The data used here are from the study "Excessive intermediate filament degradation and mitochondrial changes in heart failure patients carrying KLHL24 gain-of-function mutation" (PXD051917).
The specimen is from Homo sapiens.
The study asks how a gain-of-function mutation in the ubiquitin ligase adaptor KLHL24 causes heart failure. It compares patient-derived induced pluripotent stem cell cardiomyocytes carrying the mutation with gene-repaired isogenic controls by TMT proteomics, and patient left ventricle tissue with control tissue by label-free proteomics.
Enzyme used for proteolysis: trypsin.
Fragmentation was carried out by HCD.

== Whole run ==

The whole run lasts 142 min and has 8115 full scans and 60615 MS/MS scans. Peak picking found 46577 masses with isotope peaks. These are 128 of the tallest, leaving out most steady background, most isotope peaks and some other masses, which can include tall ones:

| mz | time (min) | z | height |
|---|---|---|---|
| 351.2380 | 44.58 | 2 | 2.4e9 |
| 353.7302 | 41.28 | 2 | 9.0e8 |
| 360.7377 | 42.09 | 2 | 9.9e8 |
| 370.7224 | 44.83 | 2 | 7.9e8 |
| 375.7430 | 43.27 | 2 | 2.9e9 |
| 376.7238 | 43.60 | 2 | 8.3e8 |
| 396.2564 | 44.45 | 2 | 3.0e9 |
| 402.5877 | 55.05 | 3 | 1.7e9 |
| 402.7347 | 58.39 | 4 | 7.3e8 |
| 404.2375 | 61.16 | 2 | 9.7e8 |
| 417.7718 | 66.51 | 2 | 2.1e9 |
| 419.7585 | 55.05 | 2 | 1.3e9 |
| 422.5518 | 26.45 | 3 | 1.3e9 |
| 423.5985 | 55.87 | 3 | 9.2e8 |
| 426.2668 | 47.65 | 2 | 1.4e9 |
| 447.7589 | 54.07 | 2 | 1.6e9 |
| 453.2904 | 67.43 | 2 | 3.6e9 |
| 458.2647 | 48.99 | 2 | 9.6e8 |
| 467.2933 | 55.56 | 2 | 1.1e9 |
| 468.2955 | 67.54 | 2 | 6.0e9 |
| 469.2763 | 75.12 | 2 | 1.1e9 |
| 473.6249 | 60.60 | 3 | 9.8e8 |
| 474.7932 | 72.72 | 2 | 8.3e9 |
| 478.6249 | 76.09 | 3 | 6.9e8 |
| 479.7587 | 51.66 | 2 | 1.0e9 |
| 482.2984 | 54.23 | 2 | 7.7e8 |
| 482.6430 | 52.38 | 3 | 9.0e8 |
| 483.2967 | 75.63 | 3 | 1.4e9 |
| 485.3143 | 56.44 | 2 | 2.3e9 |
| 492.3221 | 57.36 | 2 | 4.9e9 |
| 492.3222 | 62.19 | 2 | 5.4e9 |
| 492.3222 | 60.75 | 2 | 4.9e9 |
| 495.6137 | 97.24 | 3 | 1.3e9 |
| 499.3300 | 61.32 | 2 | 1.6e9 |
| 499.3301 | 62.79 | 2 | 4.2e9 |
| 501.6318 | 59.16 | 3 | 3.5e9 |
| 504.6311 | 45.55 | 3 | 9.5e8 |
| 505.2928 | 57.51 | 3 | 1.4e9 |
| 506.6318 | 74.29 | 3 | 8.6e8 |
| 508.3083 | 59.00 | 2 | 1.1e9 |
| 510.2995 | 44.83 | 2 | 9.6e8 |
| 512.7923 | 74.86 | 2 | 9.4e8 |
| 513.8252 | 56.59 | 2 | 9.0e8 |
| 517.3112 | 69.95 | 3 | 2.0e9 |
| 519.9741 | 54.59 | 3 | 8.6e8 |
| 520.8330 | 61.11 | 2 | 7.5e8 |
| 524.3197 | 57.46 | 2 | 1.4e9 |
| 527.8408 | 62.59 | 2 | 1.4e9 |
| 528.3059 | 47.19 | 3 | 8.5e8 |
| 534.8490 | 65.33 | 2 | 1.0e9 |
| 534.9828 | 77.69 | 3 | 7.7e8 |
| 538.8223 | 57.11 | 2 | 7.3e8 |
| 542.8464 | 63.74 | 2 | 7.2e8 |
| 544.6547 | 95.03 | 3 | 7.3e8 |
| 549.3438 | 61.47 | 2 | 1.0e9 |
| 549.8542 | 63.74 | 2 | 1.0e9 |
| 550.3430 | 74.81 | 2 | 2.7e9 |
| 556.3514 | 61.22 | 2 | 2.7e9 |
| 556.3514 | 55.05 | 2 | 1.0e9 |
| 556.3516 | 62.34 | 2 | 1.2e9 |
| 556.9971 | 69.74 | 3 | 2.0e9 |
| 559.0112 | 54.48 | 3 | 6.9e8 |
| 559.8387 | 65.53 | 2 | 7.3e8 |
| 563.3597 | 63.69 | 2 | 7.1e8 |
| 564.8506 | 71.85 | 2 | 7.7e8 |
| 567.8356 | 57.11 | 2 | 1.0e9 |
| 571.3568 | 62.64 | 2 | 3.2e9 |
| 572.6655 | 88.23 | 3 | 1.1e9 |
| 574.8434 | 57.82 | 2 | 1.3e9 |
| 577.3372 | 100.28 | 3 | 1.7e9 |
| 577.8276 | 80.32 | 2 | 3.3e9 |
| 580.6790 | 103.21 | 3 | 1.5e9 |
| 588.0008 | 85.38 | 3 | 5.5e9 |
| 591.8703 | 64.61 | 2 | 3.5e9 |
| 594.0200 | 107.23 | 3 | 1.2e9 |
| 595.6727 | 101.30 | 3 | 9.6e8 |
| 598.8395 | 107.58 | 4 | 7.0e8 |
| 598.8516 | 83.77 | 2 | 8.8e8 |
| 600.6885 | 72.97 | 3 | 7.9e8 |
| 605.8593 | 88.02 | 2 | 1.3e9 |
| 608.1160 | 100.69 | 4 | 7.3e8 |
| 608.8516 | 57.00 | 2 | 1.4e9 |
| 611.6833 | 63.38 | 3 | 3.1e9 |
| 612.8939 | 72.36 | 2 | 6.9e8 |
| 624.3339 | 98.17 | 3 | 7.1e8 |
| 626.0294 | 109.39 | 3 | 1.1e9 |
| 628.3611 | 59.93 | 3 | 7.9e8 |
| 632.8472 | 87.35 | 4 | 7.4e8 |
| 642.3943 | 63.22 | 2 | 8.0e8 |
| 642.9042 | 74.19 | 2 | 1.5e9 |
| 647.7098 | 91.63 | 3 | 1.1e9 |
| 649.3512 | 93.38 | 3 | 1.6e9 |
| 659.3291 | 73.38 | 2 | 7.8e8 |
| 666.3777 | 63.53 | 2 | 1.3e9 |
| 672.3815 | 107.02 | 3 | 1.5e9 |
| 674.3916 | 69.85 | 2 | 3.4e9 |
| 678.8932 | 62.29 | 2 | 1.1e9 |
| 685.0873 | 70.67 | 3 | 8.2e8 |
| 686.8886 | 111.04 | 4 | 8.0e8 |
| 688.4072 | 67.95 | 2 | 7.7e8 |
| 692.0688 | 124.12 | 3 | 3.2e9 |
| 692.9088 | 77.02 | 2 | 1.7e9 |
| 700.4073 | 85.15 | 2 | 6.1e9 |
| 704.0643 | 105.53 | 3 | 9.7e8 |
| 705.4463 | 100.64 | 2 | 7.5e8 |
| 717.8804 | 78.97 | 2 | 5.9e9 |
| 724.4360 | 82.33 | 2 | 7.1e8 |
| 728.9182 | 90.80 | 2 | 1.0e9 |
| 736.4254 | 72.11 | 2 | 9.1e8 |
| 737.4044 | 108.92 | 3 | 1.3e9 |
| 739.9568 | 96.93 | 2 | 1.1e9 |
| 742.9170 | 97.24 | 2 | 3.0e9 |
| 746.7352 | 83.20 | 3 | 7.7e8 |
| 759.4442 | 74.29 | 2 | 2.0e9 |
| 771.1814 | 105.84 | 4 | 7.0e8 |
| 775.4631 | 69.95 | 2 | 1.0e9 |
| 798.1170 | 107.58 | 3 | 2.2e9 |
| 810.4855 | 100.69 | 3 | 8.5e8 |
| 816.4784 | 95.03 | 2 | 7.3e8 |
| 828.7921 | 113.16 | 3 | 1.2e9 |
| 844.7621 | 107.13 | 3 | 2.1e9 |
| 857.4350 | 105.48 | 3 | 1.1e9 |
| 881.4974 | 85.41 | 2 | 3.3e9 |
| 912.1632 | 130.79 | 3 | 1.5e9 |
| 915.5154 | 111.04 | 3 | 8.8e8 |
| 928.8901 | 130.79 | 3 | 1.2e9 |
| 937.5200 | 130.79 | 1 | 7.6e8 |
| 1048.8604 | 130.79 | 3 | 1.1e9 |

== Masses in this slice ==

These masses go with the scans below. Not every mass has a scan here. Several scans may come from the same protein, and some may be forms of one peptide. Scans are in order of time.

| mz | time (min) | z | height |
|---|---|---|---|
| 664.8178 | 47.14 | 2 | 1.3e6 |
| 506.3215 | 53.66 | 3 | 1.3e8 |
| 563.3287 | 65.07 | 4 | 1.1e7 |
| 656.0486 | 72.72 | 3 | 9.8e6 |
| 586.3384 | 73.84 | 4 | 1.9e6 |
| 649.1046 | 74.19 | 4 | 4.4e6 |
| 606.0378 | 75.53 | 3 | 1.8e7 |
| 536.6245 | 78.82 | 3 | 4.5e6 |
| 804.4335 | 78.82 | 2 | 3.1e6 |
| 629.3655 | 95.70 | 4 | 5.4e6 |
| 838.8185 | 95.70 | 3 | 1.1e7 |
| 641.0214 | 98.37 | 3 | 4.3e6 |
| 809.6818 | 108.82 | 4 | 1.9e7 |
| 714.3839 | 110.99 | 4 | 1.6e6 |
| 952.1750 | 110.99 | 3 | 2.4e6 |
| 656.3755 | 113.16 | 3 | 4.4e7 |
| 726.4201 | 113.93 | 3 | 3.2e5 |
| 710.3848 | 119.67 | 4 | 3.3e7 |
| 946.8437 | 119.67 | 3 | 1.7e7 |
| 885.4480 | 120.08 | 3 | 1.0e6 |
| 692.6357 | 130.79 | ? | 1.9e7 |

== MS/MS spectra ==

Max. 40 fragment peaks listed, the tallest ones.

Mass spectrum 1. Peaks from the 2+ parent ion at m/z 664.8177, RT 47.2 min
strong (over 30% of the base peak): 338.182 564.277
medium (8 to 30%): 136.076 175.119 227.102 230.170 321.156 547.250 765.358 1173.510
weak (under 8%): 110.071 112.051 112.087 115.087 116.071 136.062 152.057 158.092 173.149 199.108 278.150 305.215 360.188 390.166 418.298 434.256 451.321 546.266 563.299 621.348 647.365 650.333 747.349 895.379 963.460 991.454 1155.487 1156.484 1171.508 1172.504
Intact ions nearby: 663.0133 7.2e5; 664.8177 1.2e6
Shortlist:
#1 (tmtpro)-EESDPEYR, 99%
Source protein: WD repeat-containing protein 7 (WDR7, Q9Y4E6)
Fragment assignments:
- Imm-R-NH3, 112.087
- Imm-Y, 136.076
- y1-NH3, 158.092
- y1, 175.119
- PE-CO internal, 199.108
- PE internal, 227.102
- cleaved tag, 305.215
- y2-NH3, 321.156
- y2, 338.182
- PEY internal, 390.166
- b1, 434.256
- y4-H2O, 546.266
- y4-NH3, 547.250
- b2, 563.299
- y4, 564.277
- b3, 650.333
- b4-H2O, 747.349
- b4, 765.358
- y7, 895.379
- a6, 963.460
- b6, 991.454

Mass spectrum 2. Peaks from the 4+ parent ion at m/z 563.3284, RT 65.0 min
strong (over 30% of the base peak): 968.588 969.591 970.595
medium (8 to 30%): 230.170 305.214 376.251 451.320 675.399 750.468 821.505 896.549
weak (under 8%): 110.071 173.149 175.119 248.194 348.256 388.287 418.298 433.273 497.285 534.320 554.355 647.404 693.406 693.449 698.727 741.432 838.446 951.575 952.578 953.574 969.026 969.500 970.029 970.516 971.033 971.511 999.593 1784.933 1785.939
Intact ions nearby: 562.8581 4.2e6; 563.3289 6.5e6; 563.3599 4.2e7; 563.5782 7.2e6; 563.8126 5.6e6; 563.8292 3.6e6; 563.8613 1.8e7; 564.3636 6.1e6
Shortlist:
#1 (tmtpro)-IYEK(tmtpro)DEEK(tmtpro)QR, 90%
Source protein: Glyoxalase domain-containing protein 4 (GLOD4, Q9HC38)
Fragment assignments:
- y1, 175.119
- cleaved tag, 305.214
- b1, 418.298
- y5++, 497.285

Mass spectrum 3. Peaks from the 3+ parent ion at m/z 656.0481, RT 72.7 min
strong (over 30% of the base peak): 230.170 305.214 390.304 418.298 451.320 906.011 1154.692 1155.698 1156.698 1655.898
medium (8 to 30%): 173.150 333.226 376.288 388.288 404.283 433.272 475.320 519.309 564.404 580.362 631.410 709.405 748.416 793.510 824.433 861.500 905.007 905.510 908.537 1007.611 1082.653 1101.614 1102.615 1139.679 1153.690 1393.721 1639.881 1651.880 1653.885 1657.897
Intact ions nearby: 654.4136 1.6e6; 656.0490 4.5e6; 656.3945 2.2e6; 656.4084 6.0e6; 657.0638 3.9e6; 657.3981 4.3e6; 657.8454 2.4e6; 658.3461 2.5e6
Shortlist:
#1 (tmtpro)-IYEK(tmtpro)DEEK(tmtpro), 99%
Source protein: Glyoxalase domain-containing protein 4 (GLOD4, Q9HC38)
Fragment assignments:
- cleaved tag, 305.214
- a1, 390.304
- b1, 418.298
- y1, 451.320
- y2, 580.362
- y3, 709.405
- y4, 824.433

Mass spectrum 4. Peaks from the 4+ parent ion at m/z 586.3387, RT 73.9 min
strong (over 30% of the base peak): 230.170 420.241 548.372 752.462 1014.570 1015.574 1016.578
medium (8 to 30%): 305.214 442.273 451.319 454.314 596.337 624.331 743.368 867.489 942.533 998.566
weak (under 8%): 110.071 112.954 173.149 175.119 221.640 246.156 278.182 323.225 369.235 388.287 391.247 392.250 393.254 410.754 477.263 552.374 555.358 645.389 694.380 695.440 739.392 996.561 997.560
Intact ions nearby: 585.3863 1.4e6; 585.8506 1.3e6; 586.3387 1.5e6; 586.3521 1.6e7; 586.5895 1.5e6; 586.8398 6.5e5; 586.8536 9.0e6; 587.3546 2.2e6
Shortlist:
#1 (tmtpro)-HLVTTVPK(tmtpro)DPEAAEAR, 90%
Source protein: Versican core protein (VCAN, P13611)
Fragment assignments:
- Imm-H, 110.071
- y1, 175.119
- b1++, 221.640
- y2, 246.156
- b2++, 278.182
- cleaved tag, 305.214
- b4-H2O++, 369.235
- b1, 442.273
- b2, 555.358
- y10++, 694.380
- y7, 743.368

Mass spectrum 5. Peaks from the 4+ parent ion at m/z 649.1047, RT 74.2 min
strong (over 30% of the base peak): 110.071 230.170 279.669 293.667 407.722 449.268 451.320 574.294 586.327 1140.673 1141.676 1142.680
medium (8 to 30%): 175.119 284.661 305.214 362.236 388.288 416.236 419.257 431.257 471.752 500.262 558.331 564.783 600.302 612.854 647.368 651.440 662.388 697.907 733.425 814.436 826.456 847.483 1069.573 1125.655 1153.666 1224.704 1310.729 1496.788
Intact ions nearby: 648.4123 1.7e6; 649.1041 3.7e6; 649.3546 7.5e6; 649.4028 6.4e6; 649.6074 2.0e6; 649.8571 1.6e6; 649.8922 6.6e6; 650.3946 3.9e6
Shortlist:
#1 (tmtpro)-GSHLDQGEAAVAFK(tmtpro)PTSNR, 99%
Source protein: Epidermal growth factor receptor kinase substrate 8 (EPS8, Q12929)
Fragment assignments:
- Imm-H, 110.071
- y1, 175.119
- b3-H2O++, 284.661
- b3++, 293.667
- cleaved tag, 305.214
- b1, 362.236
- b5++, 407.722
- b2-H2O, 431.257
- b2, 449.268
- b6++, 471.752
- b7++, 500.262
- a3, 558.331
- b8++, 564.783
- y5, 574.294
- b3, 586.327
- b9++, 600.302
- y8++, 612.854
- y9++, 662.388
- y10++, 697.907
- y11++, 733.425
- b5, 814.436
- y13++, 826.456
- y7, 1153.666
- y8, 1224.704

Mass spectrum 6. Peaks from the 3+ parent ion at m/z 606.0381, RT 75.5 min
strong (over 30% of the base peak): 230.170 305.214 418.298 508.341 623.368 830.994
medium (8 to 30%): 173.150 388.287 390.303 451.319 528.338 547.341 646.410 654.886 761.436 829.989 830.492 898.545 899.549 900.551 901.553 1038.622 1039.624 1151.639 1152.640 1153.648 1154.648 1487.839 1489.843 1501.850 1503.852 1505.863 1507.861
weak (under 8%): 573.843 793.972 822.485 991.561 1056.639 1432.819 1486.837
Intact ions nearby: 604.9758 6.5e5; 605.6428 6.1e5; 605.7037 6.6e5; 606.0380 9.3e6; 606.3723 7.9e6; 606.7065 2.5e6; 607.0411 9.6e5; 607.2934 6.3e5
Shortlist:
#1 (tmtpro)-IEVDK(tmtpro)N(deam)GK(tmtpro), 99%
Source protein: Versican core protein (VCAN, P13611)
Fragment assignments:
- cleaved tag, 305.214
- a1, 390.303
- b1, 418.298
- y1, 451.319
- y2, 508.341
- y4++, 528.338
- b2, 547.341
- y3, 623.368
- b3, 646.410
- b6++, 654.886
- b4, 761.436

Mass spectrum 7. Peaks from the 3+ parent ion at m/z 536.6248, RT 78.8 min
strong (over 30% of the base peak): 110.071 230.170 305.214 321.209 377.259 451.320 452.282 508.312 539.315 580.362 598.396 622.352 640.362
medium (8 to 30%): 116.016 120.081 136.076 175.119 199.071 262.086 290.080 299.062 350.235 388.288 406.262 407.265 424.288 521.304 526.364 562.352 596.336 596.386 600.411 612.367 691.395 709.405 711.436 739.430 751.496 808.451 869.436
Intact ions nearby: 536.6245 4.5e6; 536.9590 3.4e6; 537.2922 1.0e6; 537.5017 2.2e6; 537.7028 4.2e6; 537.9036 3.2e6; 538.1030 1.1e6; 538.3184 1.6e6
Shortlist:
#1 (tmtpro)-FSTVC(cam)EEK(tmtpro), 99%
Source protein: WASH complex subunit 3 (WASHC3, Q9Y3C0)
Fragment assignments:
- Imm-F, 120.081
- C(cam)E-CO internal, 262.086
- C(cam)E internal, 290.080
- cleaved tag, 305.214
- a1, 424.288
- y1, 451.320
- b1, 452.282
- b2-H2O, 521.304
- b2, 539.315
- y2-H2O, 562.352
- y2, 580.362
- a3, 612.367
- b3-H2O, 622.352
- b3, 640.362
- y3-H2O, 691.395
- y3, 709.405
- a4, 711.436
- b4, 739.430
- y4, 869.436

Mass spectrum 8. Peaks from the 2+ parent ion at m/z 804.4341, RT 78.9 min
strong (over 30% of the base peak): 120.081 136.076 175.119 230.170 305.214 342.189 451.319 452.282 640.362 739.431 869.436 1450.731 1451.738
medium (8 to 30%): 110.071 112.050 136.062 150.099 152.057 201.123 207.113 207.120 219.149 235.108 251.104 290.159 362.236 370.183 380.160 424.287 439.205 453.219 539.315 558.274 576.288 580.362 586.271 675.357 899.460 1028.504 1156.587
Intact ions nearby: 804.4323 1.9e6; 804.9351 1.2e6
The same neutral mass as scan 7, in a different charge state and at about the same time. The peaks in common include that scan's b1, b2, b3, b4, y1, y2 and y4.
Shortlist:
#1 (tmtpro)-FSTVC(cam)EEK(tmtpro), 99%
Source protein: WASH complex subunit 3 (WASHC3, Q9Y3C0)
Fragment assignments:
- Imm-F, 120.081
- cleaved tag, 305.214
- a1, 424.287
- y1, 451.319
- b1, 452.282
- b2, 539.315
- y2, 580.362
- b3, 640.362
- b4, 739.431
- y4, 869.436
- b5, 899.460
- b6, 1028.504
- y7, 1156.587

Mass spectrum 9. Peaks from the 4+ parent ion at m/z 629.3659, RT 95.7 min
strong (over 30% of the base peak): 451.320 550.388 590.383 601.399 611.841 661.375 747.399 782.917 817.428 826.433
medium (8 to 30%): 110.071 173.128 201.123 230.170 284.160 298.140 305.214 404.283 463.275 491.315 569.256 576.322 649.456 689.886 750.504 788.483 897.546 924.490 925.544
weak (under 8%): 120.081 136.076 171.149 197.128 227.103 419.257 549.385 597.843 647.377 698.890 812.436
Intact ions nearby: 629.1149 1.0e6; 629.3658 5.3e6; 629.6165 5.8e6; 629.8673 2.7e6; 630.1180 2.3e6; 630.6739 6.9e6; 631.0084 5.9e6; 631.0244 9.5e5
Shortlist:
#1 (tmtpro)-VSVPTHPEAVGDASLTVVK(tmtpro), 99%
Source protein: Versican core protein (VCAN, P13611)
Fragment assignments:
- Imm-H, 110.071
- SL-CO internal, 173.128
- VP internal, 197.128
- SL internal, 201.123
- PE internal, 227.103
- SVP internal, 284.160
- PEA internal, 298.140
- cleaved tag, 305.214
- b1, 404.283
- y1, 451.320
- b6++, 463.275
- b2, 491.315
- y2, 550.388
- PEAVGD internal, 569.256
- b8++, 576.322
- b3, 590.383
- b9++, 611.841
- y3, 649.456
- b10++, 661.375
- b11++, 689.886
- b12++, 747.399
- y4, 750.504
- b13++, 782.917
- b5, 788.483
- b14-H2O++, 817.428
- b14++, 826.433
- a6, 897.546
- b16-H2O++, 924.490
- b6, 925.544

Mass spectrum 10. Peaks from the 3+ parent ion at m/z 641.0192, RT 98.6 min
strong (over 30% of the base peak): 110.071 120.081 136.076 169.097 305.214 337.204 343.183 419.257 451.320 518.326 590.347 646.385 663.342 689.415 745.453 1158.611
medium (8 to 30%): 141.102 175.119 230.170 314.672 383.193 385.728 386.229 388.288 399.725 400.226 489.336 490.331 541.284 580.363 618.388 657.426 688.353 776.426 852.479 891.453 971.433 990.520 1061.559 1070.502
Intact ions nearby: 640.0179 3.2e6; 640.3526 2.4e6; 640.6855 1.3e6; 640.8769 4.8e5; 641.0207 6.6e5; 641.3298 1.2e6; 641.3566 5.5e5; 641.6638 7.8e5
Shortlist: no peptide assigned

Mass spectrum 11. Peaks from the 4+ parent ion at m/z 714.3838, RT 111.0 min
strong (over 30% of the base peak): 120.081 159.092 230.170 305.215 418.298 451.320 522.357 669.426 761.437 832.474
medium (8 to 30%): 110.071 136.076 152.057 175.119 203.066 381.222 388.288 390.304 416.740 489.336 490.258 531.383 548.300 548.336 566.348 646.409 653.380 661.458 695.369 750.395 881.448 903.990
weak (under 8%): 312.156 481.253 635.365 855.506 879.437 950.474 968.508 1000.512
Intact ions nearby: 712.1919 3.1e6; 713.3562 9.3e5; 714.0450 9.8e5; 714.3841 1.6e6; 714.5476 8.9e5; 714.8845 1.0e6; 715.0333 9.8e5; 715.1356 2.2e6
Shortlist:
#1 (tmtpro)-LLDDAM(ox)AADK(tmtpro)SDEWFAK(tmtpro), 99%
Source protein: Glyoxalase domain-containing protein 4 (GLOD4, Q9HC38)
Fragment assignments:
- Imm-F, 120.081
- Imm-W, 159.092
- SD internal, 203.066
- cleaved tag, 305.215
- a1, 390.304
- b1, 418.298
- y1, 451.320
- y2, 522.357
- b2, 531.383
- DK(tmtpro) internal, 548.336
- DK(tmtpro)S internal, 635.365
- b3, 646.409
- y3, 669.426
- DK(tmtpro)SD internal, 750.395
- b4, 761.437
- b5, 832.474
- y4, 855.506
- b13++, 1000.512

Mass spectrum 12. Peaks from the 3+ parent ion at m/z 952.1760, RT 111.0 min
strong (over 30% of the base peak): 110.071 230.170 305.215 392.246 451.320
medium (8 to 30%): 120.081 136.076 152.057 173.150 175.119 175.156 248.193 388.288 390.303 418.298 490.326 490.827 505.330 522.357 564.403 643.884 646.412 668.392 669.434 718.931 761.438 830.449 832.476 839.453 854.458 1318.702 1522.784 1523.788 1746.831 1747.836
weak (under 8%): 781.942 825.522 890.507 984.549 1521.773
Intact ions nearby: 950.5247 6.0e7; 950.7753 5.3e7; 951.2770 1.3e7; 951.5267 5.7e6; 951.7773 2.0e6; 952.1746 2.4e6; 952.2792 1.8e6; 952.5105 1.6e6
Same neutral mass as scan 11, at another charge and at about the same time. The peaks in common include that scan's b1, b3, b4, b5, y1, y2 and y3.
Shortlist:
#1 (tmtpro)-LLDDAM(ox)AADK(tmtpro)SDEWFAK(tmtpro), 99%
Source protein: Glyoxalase domain-containing protein 4 (GLOD4, Q9HC38)
Fragment assignments:
- Imm-F, 120.081
- cleaved tag, 305.215
- a1, 390.303
- b1, 418.298
- y1, 451.320
- y2-NH3, 505.330
- y2, 522.357
- b3, 646.412
- y3, 669.434
- b4, 761.438
- b5, 832.476
- y5, 984.549

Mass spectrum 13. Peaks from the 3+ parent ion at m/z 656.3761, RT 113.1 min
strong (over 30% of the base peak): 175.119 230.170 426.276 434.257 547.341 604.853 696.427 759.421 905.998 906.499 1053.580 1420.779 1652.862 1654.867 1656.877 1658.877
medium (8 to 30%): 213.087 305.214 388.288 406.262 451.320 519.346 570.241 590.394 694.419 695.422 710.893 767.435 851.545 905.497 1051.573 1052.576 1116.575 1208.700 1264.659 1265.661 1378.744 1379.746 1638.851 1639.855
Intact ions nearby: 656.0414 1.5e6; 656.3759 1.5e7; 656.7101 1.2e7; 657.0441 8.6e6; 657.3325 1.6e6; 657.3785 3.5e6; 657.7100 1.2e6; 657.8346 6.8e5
Shortlist:
#1 (tmtpro)-ELPDLEDLMK(tmtpro)R, 99%
Source protein: Glyoxalase domain-containing protein 4 (GLOD4, Q9HC38)
Fragment assignments:
- y1, 175.119
- PD internal, 213.087
- cleaved tag, 305.214
- a1, 406.262
- y4++, 426.276
- b1, 434.257
- a2, 519.346
- b2, 547.341
- PDLED internal, 570.241
- y2-NH3, 590.394
- y7++, 604.853
- y9++, 710.893
- b4, 759.421
- y10++, 767.435
- y4, 851.545
- b7, 1116.575
- y7, 1208.700
- y9, 1420.779

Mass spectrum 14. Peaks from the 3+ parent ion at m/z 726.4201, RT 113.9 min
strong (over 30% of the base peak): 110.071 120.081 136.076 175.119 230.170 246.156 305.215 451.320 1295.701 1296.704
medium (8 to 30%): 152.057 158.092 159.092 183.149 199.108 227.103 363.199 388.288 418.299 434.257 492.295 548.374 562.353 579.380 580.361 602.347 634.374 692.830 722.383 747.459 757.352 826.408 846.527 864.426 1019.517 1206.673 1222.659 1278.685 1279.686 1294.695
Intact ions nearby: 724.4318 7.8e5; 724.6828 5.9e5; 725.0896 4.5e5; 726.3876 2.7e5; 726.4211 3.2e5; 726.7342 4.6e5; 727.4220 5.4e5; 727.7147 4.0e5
Shortlist:
#1 (tmtpro)-EVTLVHVTDWIEK(tmtpro), 99%
Source protein: Testis-expressed protein 2 (TEX2, Q8IWB9)
Fragment assignments:
- Imm-H, 110.071
- Imm-W, 159.092
- cleaved tag, 305.215
- b1, 434.257
- y1, 451.320
- b6++, 492.295
- y2-H2O, 562.353
- y2, 580.361
- b3, 634.374
- b4, 747.459
- b5, 846.527

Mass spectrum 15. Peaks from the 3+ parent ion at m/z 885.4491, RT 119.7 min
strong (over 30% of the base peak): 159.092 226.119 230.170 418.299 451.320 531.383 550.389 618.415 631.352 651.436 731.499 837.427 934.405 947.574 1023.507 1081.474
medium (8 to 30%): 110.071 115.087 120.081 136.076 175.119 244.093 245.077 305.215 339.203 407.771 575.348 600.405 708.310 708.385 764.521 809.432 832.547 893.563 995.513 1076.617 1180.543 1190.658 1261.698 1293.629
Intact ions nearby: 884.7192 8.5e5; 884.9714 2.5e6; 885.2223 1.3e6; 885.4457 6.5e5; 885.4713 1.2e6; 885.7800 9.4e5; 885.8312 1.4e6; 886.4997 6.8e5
Shortlist:
#1 (tmtpro)-TTSGGEWPQILVFPEGTC(cam)TNR, 90%
Source protein: Lysophosphatidylcholine acyltransferase 2 (LPCAT2, Q7L5N7)
Fragment assignments:
- Imm-F, 120.081
- Imm-W, 159.092
- y1, 175.119
- GGE internal, 244.093
- cleaved tag, 305.215
- PQI internal, 339.203
- y6, 708.310
- b5, 708.385
- a6, 809.432
- b6, 837.427
- y8, 934.405
- a7, 995.513
- b7, 1023.507
- y9, 1081.474
- y10, 1180.543
- y11, 1293.629
Likely also present: (tmtpro)-LISLTDENALSGNEELTVK(tmtpro) [z=3] - y1 451.320, b2 531.383, y2 550.389, b3 618.415, y3 651.436, b4 731.499, y4 764.521, b5 832.547, y5 893.563, b6 947.574, b7 1076.617, b8 1190.658, b9 1261.698

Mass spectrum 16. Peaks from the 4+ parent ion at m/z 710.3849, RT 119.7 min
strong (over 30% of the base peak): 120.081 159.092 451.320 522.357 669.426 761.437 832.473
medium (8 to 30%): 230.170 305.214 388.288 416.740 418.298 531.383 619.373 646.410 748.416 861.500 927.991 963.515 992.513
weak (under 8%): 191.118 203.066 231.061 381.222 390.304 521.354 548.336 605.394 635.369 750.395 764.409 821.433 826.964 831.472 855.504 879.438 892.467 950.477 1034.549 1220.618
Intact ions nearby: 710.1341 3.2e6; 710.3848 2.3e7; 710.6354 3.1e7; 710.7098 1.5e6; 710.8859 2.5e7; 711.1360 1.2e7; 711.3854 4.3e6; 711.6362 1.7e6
Against scan 11, the neutral mass is about 16.00 Da lighter. Shared peaks include scan 11's b2, b3, b4, b5, y1, y2, y3 and y4. Moved by the same mass, divided by the ion's charge: scan 11's b13++ to 992.513.
Shortlist:
#1 (tmtpro)-LLDDAMAADK(tmtpro)SDEWFAK(tmtpro), 99%
Source protein: Glyoxalase domain-containing protein 4 (GLOD4, Q9HC38)
Fragment assignments:
- Imm-F, 120.081
- Imm-W, 159.092
- SD internal, 203.066
- DD internal, 231.061
- cleaved tag, 305.214
- a1, 390.304
- b1, 418.298
- y1, 451.320
- y2, 522.357
- b2, 531.383
- DK(tmtpro) internal, 548.336
- ADK(tmtpro) internal, 619.373
- DK(tmtpro)S internal, 635.369
- b3, 646.410
- y3, 669.426
- DK(tmtpro)SD internal, 750.395
- b4, 761.437
- K(tmtpro)SDE internal, 764.409
- b10++, 826.964
- b5, 832.473
- y4, 855.504
- b12++, 927.991
- b6, 963.515
- b13++, 992.513
- b7, 1034.549
- b9, 1220.618

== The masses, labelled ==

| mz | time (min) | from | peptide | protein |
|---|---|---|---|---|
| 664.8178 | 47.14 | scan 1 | (tmtpro)-EESDPEYR | WDR7 |
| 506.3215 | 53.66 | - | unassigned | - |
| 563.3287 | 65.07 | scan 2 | (tmtpro)-IYEK(tmtpro)DEEK(tmtpro)QR | GLOD4 |
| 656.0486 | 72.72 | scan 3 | (tmtpro)-IYEK(tmtpro)DEEK(tmtpro) | GLOD4 |
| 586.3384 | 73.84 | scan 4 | (tmtpro)-HLVTTVPK(tmtpro)DPEAAEAR | VCAN |
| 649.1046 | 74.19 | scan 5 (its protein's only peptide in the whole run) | (tmtpro)-GSHLDQGEAAVAFK(tmtpro)PTSNR | EPS8 (rests on one peptide) |
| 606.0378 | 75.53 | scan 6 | (tmtpro)-IEVDK(tmtpro)N(deam)GK(tmtpro) | VCAN |
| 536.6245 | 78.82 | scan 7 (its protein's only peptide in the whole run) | (tmtpro)-FSTVC(cam)EEK(tmtpro) | WASHC3 (rests on one peptide) |
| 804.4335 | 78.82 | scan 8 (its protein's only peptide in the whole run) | (tmtpro)-FSTVC(cam)EEK(tmtpro) | WASHC3 (rests on one peptide) |
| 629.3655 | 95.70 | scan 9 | (tmtpro)-VSVPTHPEAVGDASLTVVK(tmtpro) | VCAN |
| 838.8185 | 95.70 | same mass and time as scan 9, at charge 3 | (tmtpro)-VSVPTHPEAVGDASLTVVK(tmtpro) | VCAN |
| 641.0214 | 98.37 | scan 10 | unassigned | - |
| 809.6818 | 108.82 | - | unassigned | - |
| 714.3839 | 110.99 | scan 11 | (tmtpro)-LLDDAM(ox)AADK(tmtpro)SDEWFAK(tmtpro) | GLOD4 |
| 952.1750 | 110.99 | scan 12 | (tmtpro)-LLDDAM(ox)AADK(tmtpro)SDEWFAK(tmtpro) | GLOD4 |
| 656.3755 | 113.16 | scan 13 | (tmtpro)-ELPDLEDLMK(tmtpro)R | GLOD4 |
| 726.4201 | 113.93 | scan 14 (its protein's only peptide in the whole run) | (tmtpro)-EVTLVHVTDWIEK(tmtpro) | TEX2 (rests on one peptide) |
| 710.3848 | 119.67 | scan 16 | (tmtpro)-LLDDAMAADK(tmtpro)SDEWFAK(tmtpro) | GLOD4 |
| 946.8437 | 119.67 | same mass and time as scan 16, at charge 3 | (tmtpro)-LLDDAMAADK(tmtpro)SDEWFAK(tmtpro) | GLOD4 |
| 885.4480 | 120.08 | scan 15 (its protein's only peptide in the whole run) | (tmtpro)-TTSGGEWPQILVFPEGTC(cam)TNR | LPCAT2 (rests on one peptide) |
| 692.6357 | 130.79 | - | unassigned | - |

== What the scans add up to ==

- Scans 2, 3, 11, 12, 13 and 16: 4 peptides of Glyoxalase domain-containing protein 4 (GLOD4, Q9HC38). These scans cover residues 178-187, 225-235 and 289-305 of its 313 residues.
- Scans 4, 6 and 9: 3 peptides of Versican core protein (VCAN, P13611). These scans cover residues 69-76, 101-119 and 1415-1430 of its 3396 residues.